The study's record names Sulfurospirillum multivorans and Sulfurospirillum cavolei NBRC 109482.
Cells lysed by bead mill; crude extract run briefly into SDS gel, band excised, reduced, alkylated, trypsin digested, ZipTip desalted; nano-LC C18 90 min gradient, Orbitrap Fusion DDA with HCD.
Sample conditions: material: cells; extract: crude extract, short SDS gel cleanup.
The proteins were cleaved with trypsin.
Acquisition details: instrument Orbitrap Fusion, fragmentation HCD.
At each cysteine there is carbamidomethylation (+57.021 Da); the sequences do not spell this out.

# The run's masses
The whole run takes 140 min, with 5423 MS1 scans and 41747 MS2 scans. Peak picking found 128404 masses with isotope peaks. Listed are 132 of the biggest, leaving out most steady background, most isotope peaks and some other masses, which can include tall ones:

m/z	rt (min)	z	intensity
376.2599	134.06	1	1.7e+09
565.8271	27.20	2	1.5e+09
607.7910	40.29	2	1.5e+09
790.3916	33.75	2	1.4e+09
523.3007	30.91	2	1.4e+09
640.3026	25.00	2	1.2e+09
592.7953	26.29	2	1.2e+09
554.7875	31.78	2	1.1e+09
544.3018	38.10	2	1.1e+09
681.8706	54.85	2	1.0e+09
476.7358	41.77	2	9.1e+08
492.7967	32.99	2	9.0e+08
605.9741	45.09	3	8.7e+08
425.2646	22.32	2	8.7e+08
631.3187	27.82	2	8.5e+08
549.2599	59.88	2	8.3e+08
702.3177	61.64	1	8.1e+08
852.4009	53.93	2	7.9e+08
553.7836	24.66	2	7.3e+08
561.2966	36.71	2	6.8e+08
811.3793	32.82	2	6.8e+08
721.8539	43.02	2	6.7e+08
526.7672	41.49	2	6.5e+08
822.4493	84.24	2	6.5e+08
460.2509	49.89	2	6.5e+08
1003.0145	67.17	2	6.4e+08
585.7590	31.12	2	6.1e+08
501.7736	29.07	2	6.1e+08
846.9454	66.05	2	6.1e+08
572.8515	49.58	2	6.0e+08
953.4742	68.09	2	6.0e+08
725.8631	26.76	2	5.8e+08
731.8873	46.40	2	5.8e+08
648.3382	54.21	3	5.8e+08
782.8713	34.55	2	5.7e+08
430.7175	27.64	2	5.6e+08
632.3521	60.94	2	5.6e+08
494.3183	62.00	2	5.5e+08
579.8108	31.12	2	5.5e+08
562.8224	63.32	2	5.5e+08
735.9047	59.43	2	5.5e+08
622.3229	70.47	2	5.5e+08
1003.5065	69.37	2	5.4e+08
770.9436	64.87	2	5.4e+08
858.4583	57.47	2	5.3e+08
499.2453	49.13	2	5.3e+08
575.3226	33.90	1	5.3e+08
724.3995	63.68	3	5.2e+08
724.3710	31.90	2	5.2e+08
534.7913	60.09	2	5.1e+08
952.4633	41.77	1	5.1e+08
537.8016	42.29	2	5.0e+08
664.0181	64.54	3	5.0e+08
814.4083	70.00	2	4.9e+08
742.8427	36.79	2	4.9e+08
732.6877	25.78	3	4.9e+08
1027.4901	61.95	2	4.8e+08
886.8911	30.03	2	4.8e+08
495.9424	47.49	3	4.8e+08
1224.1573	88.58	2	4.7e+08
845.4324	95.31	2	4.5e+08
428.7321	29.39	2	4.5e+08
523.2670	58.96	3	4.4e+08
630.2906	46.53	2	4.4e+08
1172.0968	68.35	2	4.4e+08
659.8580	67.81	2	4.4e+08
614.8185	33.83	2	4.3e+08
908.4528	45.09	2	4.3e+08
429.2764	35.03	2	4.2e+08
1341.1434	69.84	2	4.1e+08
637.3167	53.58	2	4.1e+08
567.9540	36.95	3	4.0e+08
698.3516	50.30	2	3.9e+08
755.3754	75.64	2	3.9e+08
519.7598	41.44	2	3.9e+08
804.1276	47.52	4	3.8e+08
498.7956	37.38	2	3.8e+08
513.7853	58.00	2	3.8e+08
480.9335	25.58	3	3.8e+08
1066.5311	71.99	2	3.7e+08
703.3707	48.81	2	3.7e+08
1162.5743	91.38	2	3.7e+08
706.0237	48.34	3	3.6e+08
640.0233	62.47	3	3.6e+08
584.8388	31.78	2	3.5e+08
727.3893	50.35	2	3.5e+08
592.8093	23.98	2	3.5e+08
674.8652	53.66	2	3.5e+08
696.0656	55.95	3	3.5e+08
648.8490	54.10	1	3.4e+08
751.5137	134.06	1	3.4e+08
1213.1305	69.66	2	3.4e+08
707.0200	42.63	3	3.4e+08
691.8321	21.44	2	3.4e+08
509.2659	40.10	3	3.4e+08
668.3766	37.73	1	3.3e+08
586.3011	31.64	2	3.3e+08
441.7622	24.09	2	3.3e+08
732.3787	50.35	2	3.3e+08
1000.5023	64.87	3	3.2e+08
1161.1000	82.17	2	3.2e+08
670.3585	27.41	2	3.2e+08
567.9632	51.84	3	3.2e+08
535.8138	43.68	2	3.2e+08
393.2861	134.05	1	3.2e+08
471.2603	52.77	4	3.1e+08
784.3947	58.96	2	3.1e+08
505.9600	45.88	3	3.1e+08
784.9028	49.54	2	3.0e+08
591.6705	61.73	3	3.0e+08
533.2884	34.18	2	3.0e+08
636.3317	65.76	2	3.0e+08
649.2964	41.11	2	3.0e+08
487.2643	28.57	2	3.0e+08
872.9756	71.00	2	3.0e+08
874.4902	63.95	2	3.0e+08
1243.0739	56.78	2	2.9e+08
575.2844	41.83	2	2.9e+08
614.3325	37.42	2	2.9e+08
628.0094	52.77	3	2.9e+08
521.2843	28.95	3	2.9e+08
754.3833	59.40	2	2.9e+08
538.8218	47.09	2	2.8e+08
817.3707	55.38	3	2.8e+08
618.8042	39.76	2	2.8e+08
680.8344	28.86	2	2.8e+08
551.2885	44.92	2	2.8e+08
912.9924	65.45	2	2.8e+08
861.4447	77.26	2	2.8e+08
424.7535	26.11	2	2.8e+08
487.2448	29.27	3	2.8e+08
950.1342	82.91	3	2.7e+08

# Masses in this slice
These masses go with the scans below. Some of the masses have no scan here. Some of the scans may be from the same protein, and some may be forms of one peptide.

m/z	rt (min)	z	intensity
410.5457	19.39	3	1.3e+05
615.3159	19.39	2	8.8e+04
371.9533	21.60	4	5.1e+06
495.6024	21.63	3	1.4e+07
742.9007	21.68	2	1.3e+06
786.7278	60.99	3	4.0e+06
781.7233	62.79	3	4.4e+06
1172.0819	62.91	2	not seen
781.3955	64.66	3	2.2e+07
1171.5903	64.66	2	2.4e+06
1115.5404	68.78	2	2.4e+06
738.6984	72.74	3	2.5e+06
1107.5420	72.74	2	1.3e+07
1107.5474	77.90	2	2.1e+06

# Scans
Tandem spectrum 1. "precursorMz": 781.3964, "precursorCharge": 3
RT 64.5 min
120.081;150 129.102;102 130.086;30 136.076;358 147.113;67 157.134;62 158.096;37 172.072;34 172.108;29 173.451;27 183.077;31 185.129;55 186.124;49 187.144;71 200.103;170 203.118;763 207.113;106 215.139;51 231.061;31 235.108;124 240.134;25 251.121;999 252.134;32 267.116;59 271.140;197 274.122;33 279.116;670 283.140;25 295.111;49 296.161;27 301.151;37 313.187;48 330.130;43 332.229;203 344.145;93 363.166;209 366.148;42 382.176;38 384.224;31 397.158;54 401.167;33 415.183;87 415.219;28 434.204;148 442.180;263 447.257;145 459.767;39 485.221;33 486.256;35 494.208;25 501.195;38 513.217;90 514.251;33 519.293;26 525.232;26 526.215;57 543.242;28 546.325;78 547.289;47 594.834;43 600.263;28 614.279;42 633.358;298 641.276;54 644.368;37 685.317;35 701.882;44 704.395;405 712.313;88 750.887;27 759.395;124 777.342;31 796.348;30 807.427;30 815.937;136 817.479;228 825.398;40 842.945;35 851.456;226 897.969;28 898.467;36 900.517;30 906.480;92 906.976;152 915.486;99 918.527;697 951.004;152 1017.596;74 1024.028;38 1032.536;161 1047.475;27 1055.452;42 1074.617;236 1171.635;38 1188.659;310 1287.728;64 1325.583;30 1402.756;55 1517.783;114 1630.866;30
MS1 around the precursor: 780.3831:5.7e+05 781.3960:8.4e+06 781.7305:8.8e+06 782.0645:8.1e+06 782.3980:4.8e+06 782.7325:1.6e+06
What each peak is: 147.11 is y1 +K, 332.23 is y3 +GK, 447.26 is y4 +D, 546.33 is y5 +V, 633.36 is y6 +S, 704.40 is y7 +A, 817.48 is y8 +L, 918.53 is y9 +T, 459.77 is y9++, 1017.60 is y10 +V, 1074.62 is y11 +G, 1188.66 is y12 +N, 594.83 is y12++, 1287.73 is y13 +V, 644.37 is y13++, 1402.76 is y14 +D, 701.88 is y14++, 1517.78 is y15 +D, 759.40 is y15++, 1630.87 is y16 +I, 815.94 is y16++, 851.46 is y17++ +A, 915.49 is y18++ +Q, 951.00 is y19++ +A, 1032.54 is y20++ +Y, 279.12 is b2 +FM, 442.18 is b3 +Y, 513.22 is b4 +A, 641.28 is b5 +Q, 712.31 is b6 +A, 825.40 is b7 +I, 1055.45 is b9 +DD, 1325.58 is b12 +VNG, 129.10 is y1-H2O, 130.09 is y1-NH3, 900.52 is y9-H2O, 1171.64 is y12-NH3, 750.89 is y15-NH3++, 807.43 is y16-NH3++, 842.95 is y17-NH3++, 906.48 is y18-H2O++, 906.98 is y18-NH3++, 1024.03 is y20-NH3++, 251.12 is a2, 485.22 is a4, 157.13 is internal AI-CO, 172.07 is internal NG, 172.11 is internal AQ-CO, 185.13 is internal AI, 186.12 is internal GK, 187.14 is internal TL-CO, 200.10 is internal AQ, 207.11 is internal YA-CO, 215.14 is internal TL, 231.06 is internal DD, 235.11 is internal YA, 267.12 is internal MY-CO, 271.14 is internal AQA, 295.11 is internal MY, 301.15 is internal DGK, 313.19 is internal QAI, 330.13 is internal DDV, 344.15 is internal IDD, 363.17 is internal YAQ, 366.15 is internal MYA, 384.22 is internal AQAI, 415.18 is internal AIDD, 434.20 is internal YAQA, 494.21 is internal MYAQ, 120.08 is imm F, 136.08 is imm Y
Candidates, best first:
1. FMYAQAIDDVNGVTLASVDGKK	99%
From: Large ribosomal subunit protein uL18 (rplR, A0AA86ANT6)

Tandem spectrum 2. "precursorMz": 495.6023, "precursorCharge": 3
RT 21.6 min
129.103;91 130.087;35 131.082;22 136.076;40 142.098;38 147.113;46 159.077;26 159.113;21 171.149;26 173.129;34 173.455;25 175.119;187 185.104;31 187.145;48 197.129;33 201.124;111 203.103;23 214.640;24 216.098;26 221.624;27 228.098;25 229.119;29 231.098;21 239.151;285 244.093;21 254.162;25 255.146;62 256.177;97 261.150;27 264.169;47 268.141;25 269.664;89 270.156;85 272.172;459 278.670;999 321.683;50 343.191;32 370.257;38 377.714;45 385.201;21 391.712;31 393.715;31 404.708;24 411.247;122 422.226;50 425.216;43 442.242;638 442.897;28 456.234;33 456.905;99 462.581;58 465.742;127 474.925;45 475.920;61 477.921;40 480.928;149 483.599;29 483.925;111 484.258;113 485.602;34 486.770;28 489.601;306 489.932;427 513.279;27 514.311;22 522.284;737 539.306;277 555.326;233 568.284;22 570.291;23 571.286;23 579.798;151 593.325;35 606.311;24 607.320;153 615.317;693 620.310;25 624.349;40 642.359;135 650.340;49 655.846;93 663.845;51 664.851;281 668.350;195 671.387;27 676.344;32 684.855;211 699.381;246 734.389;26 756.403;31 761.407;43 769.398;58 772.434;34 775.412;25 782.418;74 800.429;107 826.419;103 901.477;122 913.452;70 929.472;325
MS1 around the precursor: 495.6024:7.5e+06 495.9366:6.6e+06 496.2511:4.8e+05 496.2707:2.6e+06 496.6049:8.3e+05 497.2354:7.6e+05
What each peak is: 175.12 is y1 +R, 272.17 is y2 +P, 214.64 is y3++ +R, 278.67 is y4++ +Q, 343.19 is y5++ +E, 393.72 is y6++ +T, 422.23 is y7++ +G, 465.74 is y8++ +S, 522.28 is y9++ +I, 579.80 is y10++ +D, 615.32 is y11++ +A, 462.58 is y12+++ +R, 256.18 is b2 +VR, 442.24 is b4 +AD, 221.62 is b4++, 555.33 is b5 +I, 642.36 is b6 +S, 321.68 is b6++, 699.38 is b7 +G, 800.43 is b8 +T, 929.47 is b9 +E, 607.32 is b11++ +QR, 655.85 is b12++ +P, 254.16 is y2-H2O, 255.15 is y2-NH3, 411.25 is y3-NH3, 539.31 is y4-NH3, 270.16 is y4-NH3++, 668.35 is y5-NH3, 769.40 is y6-NH3, 385.20 is y6-NH3++, 826.42 is y7-NH3, 913.45 is y8-NH3, 513.28 is y9-H2O++, 571.29 is y10-NH3++, 606.31 is y11-H2O++, 684.86 is y12-NH3++, 239.15 is b2-NH3, 425.22 is b4-NH3, 624.35 is b6-H2O, 782.42 is b8-H2O, 391.71 is b8-H2O++, 456.23 is b9-H2O++, 671.39 is a7, 772.43 is a8, 901.48 is a9, 489.60 is precursor-H2O+++, 489.93 is precursor-NH3+++, 131.08 is internal GT-CO, 159.08 is internal GT, 173.13 is internal IS-CO, 201.12 is internal IS, 203.10 is internal TE-CO, 229.12 is internal DI, 231.10 is internal TE
Candidates, best first:
1. VRADISGTEQRPR	99%
From: Large ribosomal subunit protein uL18 (rplR, A0AA86ANT6)

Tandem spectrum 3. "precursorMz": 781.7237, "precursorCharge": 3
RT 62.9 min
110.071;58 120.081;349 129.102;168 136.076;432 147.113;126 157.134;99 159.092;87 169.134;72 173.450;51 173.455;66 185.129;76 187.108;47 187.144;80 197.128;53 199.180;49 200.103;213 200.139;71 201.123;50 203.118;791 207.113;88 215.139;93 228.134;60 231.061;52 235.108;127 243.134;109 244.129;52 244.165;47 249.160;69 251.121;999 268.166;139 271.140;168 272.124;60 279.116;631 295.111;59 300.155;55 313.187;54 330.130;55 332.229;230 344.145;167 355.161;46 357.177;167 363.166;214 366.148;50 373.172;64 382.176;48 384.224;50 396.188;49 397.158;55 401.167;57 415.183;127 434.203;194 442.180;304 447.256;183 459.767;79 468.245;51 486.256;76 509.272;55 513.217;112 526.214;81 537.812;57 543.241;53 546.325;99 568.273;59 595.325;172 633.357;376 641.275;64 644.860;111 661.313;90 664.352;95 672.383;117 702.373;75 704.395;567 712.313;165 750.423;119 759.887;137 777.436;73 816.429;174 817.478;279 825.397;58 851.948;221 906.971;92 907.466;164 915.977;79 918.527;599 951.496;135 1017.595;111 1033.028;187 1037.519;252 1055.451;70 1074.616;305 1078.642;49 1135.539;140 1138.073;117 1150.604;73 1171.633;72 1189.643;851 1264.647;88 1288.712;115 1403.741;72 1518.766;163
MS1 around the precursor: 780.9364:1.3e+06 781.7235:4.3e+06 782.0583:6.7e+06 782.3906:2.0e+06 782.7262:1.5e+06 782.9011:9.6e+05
Compared with scan 1, the neutral mass is about 0.98 Da heavier. The peaks in common include that scan's y5, y6, y7, y8, y9, y9++, y10 and y11. Moved by the same mass, divided by the ion's charge: scan 1's y12 to 1189.64, y12++ to 595.33, y13 to 1288.71, y13++ to 644.86, y14 to 1403.74.
What each peak is: 147.11 is y1 +K, 332.23 is y3 +GK, 447.26 is y4 +D, 546.33 is y5 +V, 633.36 is y6 +S, 704.40 is y7 +A, 817.48 is y8 +L, 918.53 is y9 +T, 459.77 is y9++, 1017.60 is y10 +V, 1074.62 is y11 +G, 537.81 is y11++, 1189.64 is y12 +N[Deamidated], 595.33 is y12++, 1288.71 is y13 +V, 644.86 is y13++, 1403.74 is y14 +D, 702.37 is y14++, 1518.77 is y15 +D, 759.89 is y15++, 816.43 is y16++ +I, 851.95 is y17++ +A, 915.98 is y18++ +Q, 951.50 is y19++ +A, 1033.03 is y20++ +Y, 279.12 is b2 +FM, 442.18 is b3 +Y, 513.22 is b4 +A, 641.28 is b5 +Q, 712.31 is b6 +A, 825.40 is b7 +I, 1055.45 is b9 +DD, 129.10 is y1-H2O, 1171.63 is y12-H2O, 906.97 is y18-H2O++, 907.47 is y18-NH3++, 251.12 is a2, 157.13 is internal AI-CO, 185.13 is internal AI, 187.11 is internal SV, 187.14 is internal TL-CO, 197.13 is internal TL-H2O, 200.10 is internal AQ, 201.12 is internal VT, 207.11 is internal YA-CO, 215.14 is internal TL, 231.06 is internal DD, 235.11 is internal YA, 271.14 is internal AQA, 272.12 is internal VN[Deamidated]G, 295.11 is internal MY, 300.16 is internal AID, 313.19 is internal QAI, 330.13 is internal DDV, 344.15 is internal IDD, 363.17 is internal YAQ, 366.15 is internal MYA, 373.17 is internal N[Deamidated]GVT, 384.22 is internal AQAI, 415.18 is internal AIDD, 434.20 is internal YAQA, 120.08 is imm F, 136.08 is imm Y
Candidates, best first:
1. FMYAQAIDDVN[Deamidated]GVTLASVDGKK	99%
From: Large ribosomal subunit protein uL18 (rplR, A0AA86ANT6)

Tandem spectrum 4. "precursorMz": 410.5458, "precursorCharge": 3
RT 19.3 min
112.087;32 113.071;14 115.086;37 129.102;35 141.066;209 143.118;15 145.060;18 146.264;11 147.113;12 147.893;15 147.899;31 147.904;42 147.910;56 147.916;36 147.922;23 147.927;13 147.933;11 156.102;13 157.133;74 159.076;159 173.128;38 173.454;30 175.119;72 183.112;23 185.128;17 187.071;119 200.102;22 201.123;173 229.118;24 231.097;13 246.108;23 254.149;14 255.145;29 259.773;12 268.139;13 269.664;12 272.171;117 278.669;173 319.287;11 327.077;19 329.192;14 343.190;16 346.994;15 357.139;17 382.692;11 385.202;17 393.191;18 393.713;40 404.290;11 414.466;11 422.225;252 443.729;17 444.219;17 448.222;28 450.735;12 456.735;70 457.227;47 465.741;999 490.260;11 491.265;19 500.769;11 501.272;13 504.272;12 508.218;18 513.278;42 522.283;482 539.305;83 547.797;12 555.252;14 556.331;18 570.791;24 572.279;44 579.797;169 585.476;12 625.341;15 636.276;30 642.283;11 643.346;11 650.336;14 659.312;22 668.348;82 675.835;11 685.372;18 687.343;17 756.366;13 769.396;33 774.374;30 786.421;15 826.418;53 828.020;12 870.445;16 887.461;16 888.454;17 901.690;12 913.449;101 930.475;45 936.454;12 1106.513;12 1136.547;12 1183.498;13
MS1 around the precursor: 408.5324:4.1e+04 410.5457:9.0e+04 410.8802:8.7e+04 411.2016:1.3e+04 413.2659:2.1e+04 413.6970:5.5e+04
Against scan 2, this peptide measures about 255.17 Da lighter. Shared peaks include that scan's y2, y4++, y5++, y6++, y7++, y8++, y9++ and y10++. Shifted by that mass: scan 2's b4 to 187.07 (b2 here).
What each peak is: 175.12 is y1 +R, 272.17 is y2 +P, 556.33 is y4 +QR, 278.67 is y4++, 685.37 is y5 +E, 343.19 is y5++, 786.42 is y6 +T, 393.71 is y6++, 422.23 is y7++ +G, 930.48 is y8 +S, 465.74 is y8++, 522.28 is y9++ +I, 579.80 is y10++ +D, 187.07 is b2 +AD, 255.15 is y2-NH3, 539.31 is y4-NH3, 668.35 is y5-NH3, 769.40 is y6-NH3, 385.20 is y6-NH3++, 826.42 is y7-NH3, 913.45 is y8-NH3, 456.74 is y8-H2O++, 457.23 is y8-NH3++, 513.28 is y9-H2O++, 570.79 is y10-H2O++, 159.08 is a2, 145.06 is internal SG, 173.13 is internal IS-CO, 183.11 is internal IS-H2O, 201.12 is internal IS, 229.12 is internal DI, 231.10 is internal TE, 246.11 is internal SGT, 112.09 is imm R-NH3
Candidates, best first:
1. ADISGTEQRPR	99%
From: Large ribosomal subunit protein uL18 (rplR, A0AA86ANT6)

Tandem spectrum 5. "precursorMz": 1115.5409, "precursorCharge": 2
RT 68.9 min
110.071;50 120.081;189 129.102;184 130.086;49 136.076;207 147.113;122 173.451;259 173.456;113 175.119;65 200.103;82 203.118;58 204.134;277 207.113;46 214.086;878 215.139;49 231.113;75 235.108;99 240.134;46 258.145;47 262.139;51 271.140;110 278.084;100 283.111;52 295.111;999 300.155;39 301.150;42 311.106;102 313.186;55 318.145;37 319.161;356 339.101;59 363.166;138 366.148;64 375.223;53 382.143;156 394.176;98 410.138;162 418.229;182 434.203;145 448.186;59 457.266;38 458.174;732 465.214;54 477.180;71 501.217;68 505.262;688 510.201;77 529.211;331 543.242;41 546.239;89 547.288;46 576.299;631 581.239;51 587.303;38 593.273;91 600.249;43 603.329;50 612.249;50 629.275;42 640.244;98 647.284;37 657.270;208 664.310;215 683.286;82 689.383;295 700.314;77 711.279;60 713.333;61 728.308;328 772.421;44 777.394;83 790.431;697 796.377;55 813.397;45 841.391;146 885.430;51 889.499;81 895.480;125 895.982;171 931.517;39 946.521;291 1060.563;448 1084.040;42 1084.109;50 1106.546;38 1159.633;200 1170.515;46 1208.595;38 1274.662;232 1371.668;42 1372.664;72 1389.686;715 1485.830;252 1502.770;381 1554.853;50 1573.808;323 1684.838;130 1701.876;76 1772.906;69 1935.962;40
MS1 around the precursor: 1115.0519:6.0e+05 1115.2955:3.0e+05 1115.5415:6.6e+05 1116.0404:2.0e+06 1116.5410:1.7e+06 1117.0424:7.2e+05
What each peak is: 147.11 is y1 +K, 204.13 is y2 +G, 319.16 is y3 +D, 418.23 is y4 +V, 505.26 is y5 +S, 576.30 is y6 +A, 689.38 is y7 +L, 790.43 is y8 +T, 889.50 is y9 +V, 946.52 is y10 +G, 1060.56 is y11 +N, 1159.63 is y12 +V, 1274.66 is y13 +D, 1389.69 is y14 +D, 1502.77 is y15 +I, 1573.81 is y16 +A, 1701.88 is y17 +Q, 1772.91 is y18 +A, 1935.96 is y19 +Y, 295.11 is b2 +FM[Oxidation], 458.17 is b3 +Y, 529.21 is b4 +A, 657.27 is b5 +Q, 728.31 is b6 +A, 841.39 is b7 +I, 1170.52 is b10 +DDV, 129.10 is y1-H2O, 130.09 is y1-NH3, 301.15 is y3-H2O, 772.42 is y8-H2O, 1371.67 is y14-H2O, 1372.66 is y14-NH3, 1684.84 is y17-NH3, 231.11 is b2-CH4SO, 394.18 is b3-CH4SO, 465.21 is b4-CH4SO, 593.27 is b5-CH4SO, 640.24 is b5-NH3, 664.31 is b6-CH4SO, 711.28 is b6-NH3, 777.39 is b7-CH4SO, 501.22 is a4, 629.28 is a5, 700.31 is a6, 813.40 is a7, 200.10 is internal AQ, 207.11 is internal YA-CO, 215.14 is internal TL, 235.11 is internal YA, 240.13 is internal GVT-H2O, 258.15 is internal GVT, 271.14 is internal AQA, 283.11 is internal M[Oxidation]Y-CO, 300.16 is internal AID, 311.11 is internal M[Oxidation]Y, 313.19 is internal QAI, 363.17 is internal YAQ, 382.14 is internal M[Oxidation]YA, 434.20 is internal YAQA, 510.20 is internal M[Oxidation]YAQ, 120.08 is imm F, 136.08 is imm Y
Candidates, best first:
1. FM[Oxidation]YAQAIDDVNGVTLASVDGK	99%
From: Large ribosomal subunit protein uL18 (rplR, A0AA86ANT6)

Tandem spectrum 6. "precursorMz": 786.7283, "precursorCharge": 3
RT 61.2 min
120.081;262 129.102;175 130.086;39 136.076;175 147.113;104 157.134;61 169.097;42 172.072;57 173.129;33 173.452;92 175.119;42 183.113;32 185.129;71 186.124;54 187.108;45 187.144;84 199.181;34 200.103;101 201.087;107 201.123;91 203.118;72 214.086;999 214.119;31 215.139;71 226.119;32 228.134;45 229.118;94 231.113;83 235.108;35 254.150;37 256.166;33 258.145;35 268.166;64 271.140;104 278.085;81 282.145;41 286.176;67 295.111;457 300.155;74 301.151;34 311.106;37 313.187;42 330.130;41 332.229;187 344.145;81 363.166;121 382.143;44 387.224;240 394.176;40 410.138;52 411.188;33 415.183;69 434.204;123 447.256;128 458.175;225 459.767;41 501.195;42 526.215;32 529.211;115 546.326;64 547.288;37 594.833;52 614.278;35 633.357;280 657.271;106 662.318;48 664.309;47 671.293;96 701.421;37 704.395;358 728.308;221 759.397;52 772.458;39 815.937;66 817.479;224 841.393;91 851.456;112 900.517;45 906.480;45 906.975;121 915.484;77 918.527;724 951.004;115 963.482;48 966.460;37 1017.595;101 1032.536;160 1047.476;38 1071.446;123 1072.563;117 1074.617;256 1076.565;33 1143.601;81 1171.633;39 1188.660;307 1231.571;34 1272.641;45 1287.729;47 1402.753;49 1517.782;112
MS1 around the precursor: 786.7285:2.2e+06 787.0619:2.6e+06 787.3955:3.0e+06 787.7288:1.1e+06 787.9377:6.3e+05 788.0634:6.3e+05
Against scan 1, the neutral mass is about 16.00 Da heavier. The peaks in common include scan 1's y14, y15, y15++, y16++, y17++, y18++, y19++ and y20++. Shifted by that mass: that scan's b2 to 295.11, b3 to 458.18, b4 to 529.21, b5 to 657.27, b6 to 728.31.
What each peak is: 147.11 is y1 +K, 332.23 is y3 +GK, 447.26 is y4 +D, 546.33 is y5 +V, 633.36 is y6 +S, 704.40 is y7 +A, 817.48 is y8 +L, 918.53 is y9 +T, 459.77 is y9++, 1017.60 is y10 +V, 1074.62 is y11 +G, 1188.66 is y12 +N, 594.83 is y12++, 1287.73 is y13 +V, 1402.75 is y14 +D, 1517.78 is y15 +D, 759.40 is y15++, 815.94 is y16++ +I, 851.46 is y17++ +A, 915.48 is y18++ +Q, 951.00 is y19++ +A, 1032.54 is y20++ +Y, 295.11 is b2 +FM[Oxidation], 458.18 is b3 +Y, 529.21 is b4 +A, 657.27 is b5 +Q, 728.31 is b6 +A, 841.39 is b7 +I, 1071.45 is b9 +DD, 129.10 is y1-H2O, 130.09 is y1-NH3, 900.52 is y9-H2O, 1171.63 is y12-NH3, 906.48 is y18-H2O++, 906.98 is y18-NH3++, 231.11 is b2-CH4SO, 394.18 is b3-CH4SO, 664.31 is b6-CH4SO, 157.13 is internal AI-CO, 169.10 is internal SV-H2O, 172.07 is internal NG, 173.13 is internal VT-CO, 183.11 is internal VT-H2O, 185.13 is internal AI, 186.12 is internal GK, 187.11 is internal SV, 187.14 is internal TL-CO, 200.10 is internal AQ, 201.12 is internal VT, 214.12 is internal VN, 215.14 is internal TL, 229.12 is internal ID, 235.11 is internal YA, 258.15 is internal GVT, 268.17 is internal TLA-H2O, 271.14 is internal AQA, 286.18 is internal TLA, 300.16 is internal AID, 301.15 is internal DGK, 311.11 is internal M[Oxidation]Y, 313.19 is internal QAI, 330.13 is internal DDV, 344.15 is internal IDD, 363.17 is internal YAQ, 382.14 is internal M[Oxidation]YA, 415.18 is internal AIDD, 434.20 is internal YAQA, 120.08 is imm F, 136.08 is imm Y
Candidates, best first:
1. FM[Oxidation]YAQAIDDVNGVTLASVDGKK	99%
From: Large ribosomal subunit protein uL18 (rplR, A0AA86ANT6)

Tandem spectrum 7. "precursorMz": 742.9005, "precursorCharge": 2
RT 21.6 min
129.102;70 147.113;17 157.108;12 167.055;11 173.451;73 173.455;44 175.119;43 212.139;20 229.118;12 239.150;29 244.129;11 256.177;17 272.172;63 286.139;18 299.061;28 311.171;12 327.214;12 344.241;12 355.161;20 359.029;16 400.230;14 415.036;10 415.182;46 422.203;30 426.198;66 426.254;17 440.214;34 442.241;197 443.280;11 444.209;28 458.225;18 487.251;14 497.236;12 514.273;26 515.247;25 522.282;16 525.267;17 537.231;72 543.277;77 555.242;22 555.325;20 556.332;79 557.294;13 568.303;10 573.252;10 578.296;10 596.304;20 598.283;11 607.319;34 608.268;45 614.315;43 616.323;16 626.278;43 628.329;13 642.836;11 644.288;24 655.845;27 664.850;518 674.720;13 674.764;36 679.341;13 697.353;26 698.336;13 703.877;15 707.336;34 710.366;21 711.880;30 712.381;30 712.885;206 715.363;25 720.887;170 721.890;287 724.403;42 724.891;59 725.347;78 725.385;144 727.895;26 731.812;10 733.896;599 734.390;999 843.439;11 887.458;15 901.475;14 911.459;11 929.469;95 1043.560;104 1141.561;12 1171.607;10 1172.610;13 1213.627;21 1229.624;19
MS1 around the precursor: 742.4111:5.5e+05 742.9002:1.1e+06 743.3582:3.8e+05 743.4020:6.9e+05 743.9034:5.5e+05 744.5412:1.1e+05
Same neutral mass as scan 2, in a different charge state and at about the same time. The peaks in common include scan 2's b4, b5, b9, b11++, b12++, y1, y2 and y9++.
What each peak is: 175.12 is y1 +R, 272.17 is y2 +P, 556.33 is y4 +QR, 843.44 is y7 +GTE, 1043.56 is y9 +IS, 522.28 is y9++, 1229.62 is y11 +AD, 256.18 is b2 +VR, 327.21 is b3 +A, 442.24 is b4 +D, 555.33 is b5 +I, 929.47 is b9, 1213.63 is b11 +QR, 607.32 is b11++, 655.85 is b12++ +P, 157.11 is y1-H2O, 1141.56 is y10-NH3, 239.15 is b2-NH3, 911.46 is b9-H2O, 901.48 is a9, 733.90 is precursor-H2O++, 734.39 is precursor-NH3++, 229.12 is internal DI
Candidates, best first:
1. VRADISGTEQRPR	99%
From: Large ribosomal subunit protein uL18 (rplR, A0AA86ANT6)

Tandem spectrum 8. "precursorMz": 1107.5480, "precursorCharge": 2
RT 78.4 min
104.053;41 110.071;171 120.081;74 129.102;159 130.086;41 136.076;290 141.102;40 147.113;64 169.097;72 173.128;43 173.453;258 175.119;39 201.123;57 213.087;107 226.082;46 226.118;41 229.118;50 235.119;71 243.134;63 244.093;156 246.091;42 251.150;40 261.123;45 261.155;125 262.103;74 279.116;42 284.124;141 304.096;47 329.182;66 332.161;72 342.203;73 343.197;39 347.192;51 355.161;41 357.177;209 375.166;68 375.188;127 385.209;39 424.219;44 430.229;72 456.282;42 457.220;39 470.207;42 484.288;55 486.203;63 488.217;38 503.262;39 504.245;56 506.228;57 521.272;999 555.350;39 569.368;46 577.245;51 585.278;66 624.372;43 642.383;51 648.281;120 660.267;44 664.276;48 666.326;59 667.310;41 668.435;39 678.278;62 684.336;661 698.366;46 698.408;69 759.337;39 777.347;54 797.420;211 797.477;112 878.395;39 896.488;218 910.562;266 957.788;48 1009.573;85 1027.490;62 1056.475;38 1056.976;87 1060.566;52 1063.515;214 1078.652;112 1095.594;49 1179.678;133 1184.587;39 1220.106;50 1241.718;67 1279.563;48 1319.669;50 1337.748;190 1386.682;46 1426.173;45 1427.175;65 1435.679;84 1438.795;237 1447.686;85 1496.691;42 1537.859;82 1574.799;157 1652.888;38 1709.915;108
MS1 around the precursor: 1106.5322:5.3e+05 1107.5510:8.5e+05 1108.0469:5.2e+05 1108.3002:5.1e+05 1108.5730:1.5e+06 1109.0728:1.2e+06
Relative to scan 1, the neutral mass is about 128.09 Da lighter. The peaks in common include that scan's b2 and y1. Moved by the same mass: that scan's y12 to 1060.57 (y11 here).
What each peak is: 147.11 is y1 +K, 1060.57 is y11, 279.12 is b2 +FM, 129.10 is y1-H2O, 130.09 is y1-NH3, 104.05 is imm M, 120.08 is imm F, 136.08 is imm Y
Candidates, best first:
1. FMYAQAIDDVNGVTLASVDGK	60%
From: Large ribosomal subunit protein uL18 (rplR, A0AA86ANT6), if the peptide is right

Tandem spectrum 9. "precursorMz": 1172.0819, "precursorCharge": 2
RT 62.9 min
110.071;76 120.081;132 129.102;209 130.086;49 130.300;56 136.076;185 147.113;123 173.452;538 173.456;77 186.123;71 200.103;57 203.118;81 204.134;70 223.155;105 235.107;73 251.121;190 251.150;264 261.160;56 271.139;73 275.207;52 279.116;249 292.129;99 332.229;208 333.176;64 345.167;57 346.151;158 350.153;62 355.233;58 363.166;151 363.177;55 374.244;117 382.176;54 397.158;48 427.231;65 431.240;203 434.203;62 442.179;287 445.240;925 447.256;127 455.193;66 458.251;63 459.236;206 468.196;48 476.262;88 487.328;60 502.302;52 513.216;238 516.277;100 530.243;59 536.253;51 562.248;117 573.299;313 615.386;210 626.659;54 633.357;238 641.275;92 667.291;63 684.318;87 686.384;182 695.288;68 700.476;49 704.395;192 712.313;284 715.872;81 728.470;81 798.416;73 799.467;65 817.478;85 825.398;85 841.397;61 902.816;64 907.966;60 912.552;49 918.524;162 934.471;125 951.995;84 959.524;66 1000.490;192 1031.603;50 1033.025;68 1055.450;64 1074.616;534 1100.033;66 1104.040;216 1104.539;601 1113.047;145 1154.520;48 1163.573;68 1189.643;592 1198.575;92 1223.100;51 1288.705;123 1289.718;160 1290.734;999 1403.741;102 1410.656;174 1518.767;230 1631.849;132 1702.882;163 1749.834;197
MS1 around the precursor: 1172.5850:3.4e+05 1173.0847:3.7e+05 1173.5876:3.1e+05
The same neutral mass as scan 3, at another charge and at about the same time. Recurring here: scan 3's y8, y9, y11, y12, y13, y14, y15 and y20++.
What each peak is: 147.11 is y1 +K, 275.21 is y2 +K, 332.23 is y3 +G, 447.26 is y4 +D, 633.36 is y6 +SV, 704.40 is y7 +A, 817.48 is y8 +L, 918.52 is y9 +T, 1074.62 is y11 +GV, 1189.64 is y12 +N[Deamidated], 1288.71 is y13 +V, 1403.74 is y14 +D, 1518.77 is y15 +D, 1631.85 is y16 +I, 1702.88 is y17 +A, 1033.03 is y20++ +YAQ, 279.12 is b2 +FM, 442.18 is b3 +Y, 513.22 is b4 +A, 641.28 is b5 +Q, 712.31 is b6 +A, 825.40 is b7 +I, 1055.45 is b9 +DD, 1154.52 is b10 +V, 129.10 is y1-H2O, 130.09 is y1-NH3, 686.38 is y7-H2O, 799.47 is y8-H2O, 695.29 is b6-NH3, 251.12 is a2, 684.32 is a6, 1163.57 is precursor-NH3++, 271.14 is internal AQA, 363.17 is internal YAQ, 434.20 is internal YAQA, 120.08 is imm F, 136.08 is imm Y, 1289.72 is y13 isotope
Candidates, best first:
1. FMYAQAIDDVN[Deamidated]GVTLASVDGKK	99%
From: Large ribosomal subunit protein uL18 (rplR, A0AA86ANT6)

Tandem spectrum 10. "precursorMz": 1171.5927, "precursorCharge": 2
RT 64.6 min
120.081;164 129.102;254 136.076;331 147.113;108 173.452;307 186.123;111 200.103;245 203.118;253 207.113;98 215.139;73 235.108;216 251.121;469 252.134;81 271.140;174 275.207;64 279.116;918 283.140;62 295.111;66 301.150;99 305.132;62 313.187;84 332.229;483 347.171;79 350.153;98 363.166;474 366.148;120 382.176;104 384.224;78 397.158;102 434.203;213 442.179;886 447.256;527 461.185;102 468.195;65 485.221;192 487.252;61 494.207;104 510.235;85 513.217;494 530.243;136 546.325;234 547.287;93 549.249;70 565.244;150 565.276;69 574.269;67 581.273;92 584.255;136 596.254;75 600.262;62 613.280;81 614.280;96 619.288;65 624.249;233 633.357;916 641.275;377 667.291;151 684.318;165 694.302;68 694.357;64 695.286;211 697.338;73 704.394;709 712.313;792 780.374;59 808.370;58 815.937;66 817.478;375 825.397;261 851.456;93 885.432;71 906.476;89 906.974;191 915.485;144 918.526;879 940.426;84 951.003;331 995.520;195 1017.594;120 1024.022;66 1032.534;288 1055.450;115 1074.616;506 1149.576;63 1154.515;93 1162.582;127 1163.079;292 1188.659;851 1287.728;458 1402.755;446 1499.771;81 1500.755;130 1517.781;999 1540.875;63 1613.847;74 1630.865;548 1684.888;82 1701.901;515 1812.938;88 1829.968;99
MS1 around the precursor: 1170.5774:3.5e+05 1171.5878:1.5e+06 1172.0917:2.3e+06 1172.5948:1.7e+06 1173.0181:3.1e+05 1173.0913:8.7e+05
The same neutral mass as scan 1, in a different charge state and at about the same time. Recurring here: that scan's y14, y15, y16, y16++, y17++, y18++, y19++ and y20++.
What each peak is: 147.11 is y1 +K, 275.21 is y2 +K, 332.23 is y3 +G, 447.26 is y4 +D, 546.33 is y5 +V, 633.36 is y6 +S, 704.39 is y7 +A, 817.48 is y8 +L, 918.53 is y9 +T, 1017.59 is y10 +V, 1074.62 is y11 +G, 1188.66 is y12 +N, 1287.73 is y13 +V, 1402.76 is y14 +D, 1517.78 is y15 +D, 1630.87 is y16 +I, 815.94 is y16++, 1701.90 is y17 +A, 851.46 is y17++, 1829.97 is y18 +Q, 915.49 is y18++, 951.00 is y19++ +A, 1032.53 is y20++ +Y, 279.12 is b2 +FM, 442.18 is b3 +Y, 513.22 is b4 +A, 641.28 is b5 +Q, 712.31 is b6 +A, 825.40 is b7 +I, 940.43 is b8 +D, 1055.45 is b9 +D, 1154.52 is b10 +V, 129.10 is y1-H2O, 1499.77 is y15-H2O, 1500.76 is y15-NH3, 1613.85 is y16-NH3, 1684.89 is y17-NH3, 1812.94 is y18-NH3, 906.48 is y18-H2O++, 906.97 is y18-NH3++, 1024.02 is y20-NH3++, 624.25 is b5-NH3, 694.30 is b6-H2O, 695.29 is b6-NH3, 808.37 is b7-NH3, 251.12 is a2, 485.22 is a4, 613.28 is a5, 684.32 is a6, 1162.58 is precursor-H2O++, 1163.08 is precursor-NH3++, 186.12 is internal GK, 200.10 is internal AQ, 207.11 is internal YA-CO, 215.14 is internal TL, 235.11 is internal YA, 271.14 is internal AQA, 295.11 is internal MY, 301.15 is internal DGK, 313.19 is internal QAI, 363.17 is internal YAQ, 366.15 is internal MYA, 384.22 is internal AQAI, 434.20 is internal YAQA, 494.21 is internal MYAQ, 120.08 is imm F, 136.08 is imm Y
Candidates, best first:
1. FMYAQAIDDVNGVTLASVDGKK	99%
From: Large ribosomal subunit protein uL18 (rplR, A0AA86ANT6)

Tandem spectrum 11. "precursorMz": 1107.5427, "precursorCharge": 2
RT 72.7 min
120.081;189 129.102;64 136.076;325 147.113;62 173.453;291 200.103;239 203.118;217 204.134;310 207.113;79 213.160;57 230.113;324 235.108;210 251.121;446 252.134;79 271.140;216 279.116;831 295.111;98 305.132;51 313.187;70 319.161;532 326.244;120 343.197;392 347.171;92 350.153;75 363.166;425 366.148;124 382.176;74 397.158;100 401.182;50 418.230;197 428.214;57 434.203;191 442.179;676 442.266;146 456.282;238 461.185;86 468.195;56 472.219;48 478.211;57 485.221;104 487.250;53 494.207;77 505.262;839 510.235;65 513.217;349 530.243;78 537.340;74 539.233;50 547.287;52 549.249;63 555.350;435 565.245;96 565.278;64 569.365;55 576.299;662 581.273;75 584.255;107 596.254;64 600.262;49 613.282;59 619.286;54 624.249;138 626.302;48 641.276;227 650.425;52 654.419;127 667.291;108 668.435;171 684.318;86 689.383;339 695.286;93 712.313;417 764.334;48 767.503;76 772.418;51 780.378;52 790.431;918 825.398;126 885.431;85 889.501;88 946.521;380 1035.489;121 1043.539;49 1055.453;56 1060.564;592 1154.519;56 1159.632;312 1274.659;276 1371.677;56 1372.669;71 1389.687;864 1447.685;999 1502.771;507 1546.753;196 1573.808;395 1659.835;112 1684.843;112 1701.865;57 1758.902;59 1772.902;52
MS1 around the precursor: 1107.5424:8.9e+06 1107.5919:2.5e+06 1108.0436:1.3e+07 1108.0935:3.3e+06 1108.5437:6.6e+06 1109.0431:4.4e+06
Relative to scan 5, the neutral mass is about 16.00 Da lighter. Shared peaks include scan 5's y11, y12, y13, y14, y15, y16, y17 and y18. Shifted by that mass: scan 5's b2 to 279.12, b3 to 442.18, b4 to 513.22, b5 to 641.28, b6 to 712.31.
What each peak is: 147.11 is y1 +K, 204.13 is y2 +G, 319.16 is y3 +D, 418.23 is y4 +V, 505.26 is y5 +S, 576.30 is y6 +A, 689.38 is y7 +L, 790.43 is y8 +T, 889.50 is y9 +V, 946.52 is y10 +G, 1060.56 is y11 +N, 1159.63 is y12 +V, 1274.66 is y13 +D, 1389.69 is y14 +D, 1502.77 is y15 +I, 1573.81 is y16 +A, 1701.87 is y17 +Q, 1772.90 is y18 +A, 279.12 is b2 +FM, 442.18 is b3 +Y, 513.22 is b4 +A, 641.28 is b5 +Q, 712.31 is b6 +A, 825.40 is b7 +I, 1055.45 is b9 +DD, 1154.52 is b10 +V, 129.10 is y1-H2O, 487.25 is y5-H2O, 772.42 is y8-H2O, 1043.54 is y11-NH3, 1371.68 is y14-H2O, 1372.67 is y14-NH3, 1684.84 is y17-NH3, 624.25 is b5-NH3, 695.29 is b6-NH3, 251.12 is a2, 485.22 is a4, 613.28 is a5, 684.32 is a6, 200.10 is internal AQ, 207.11 is internal YA-CO, 235.11 is internal YA, 271.14 is internal AQA, 295.11 is internal MY, 313.19 is internal QAI, 363.17 is internal YAQ, 366.15 is internal MYA, 428.21 is internal QAID, 434.20 is internal YAQA, 494.21 is internal MYAQ, 120.08 is imm F, 136.08 is imm Y
Candidates, best first:
1. FMYAQAIDDVNGVTLASVDGK	99%
From: Large ribosomal subunit protein uL18 (rplR, A0AA86ANT6)

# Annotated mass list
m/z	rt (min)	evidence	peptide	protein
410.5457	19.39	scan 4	ADISGTEQRPR	rplR
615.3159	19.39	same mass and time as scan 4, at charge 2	ADISGTEQRPR	rplR
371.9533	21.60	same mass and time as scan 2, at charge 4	VRADISGTEQRPR	rplR
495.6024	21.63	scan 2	VRADISGTEQRPR	rplR
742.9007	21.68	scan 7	VRADISGTEQRPR	rplR
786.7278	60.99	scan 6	FM[Oxidation]YAQAIDDVNGVTLASVDGKK	rplR
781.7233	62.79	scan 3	FMYAQAIDDVN[Deamidated]GVTLASVDGKK	rplR
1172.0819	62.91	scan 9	FMYAQAIDDVN[Deamidated]GVTLASVDGKK	rplR
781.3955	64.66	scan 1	FMYAQAIDDVNGVTLASVDGKK	rplR
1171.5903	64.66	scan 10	FMYAQAIDDVNGVTLASVDGKK	rplR
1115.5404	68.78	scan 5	FM[Oxidation]YAQAIDDVNGVTLASVDGK	rplR
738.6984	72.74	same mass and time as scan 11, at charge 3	FMYAQAIDDVNGVTLASVDGK	rplR
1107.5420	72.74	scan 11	FMYAQAIDDVNGVTLASVDGK	rplR
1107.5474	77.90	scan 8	FMYAQAIDDVNGVTLASVDGK (uncertain)	rplR, if the peptide is right

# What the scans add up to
- Scans 1, 2, 3, 4, 5, 6, 7, 9, 10 and 11: 4 peptides of Large ribosomal subunit protein uL18 (rplR, A0AA86ANT6). These scans cover residues 20-32 and 41-62 of its 118 residues. Scan 8 may belong here too.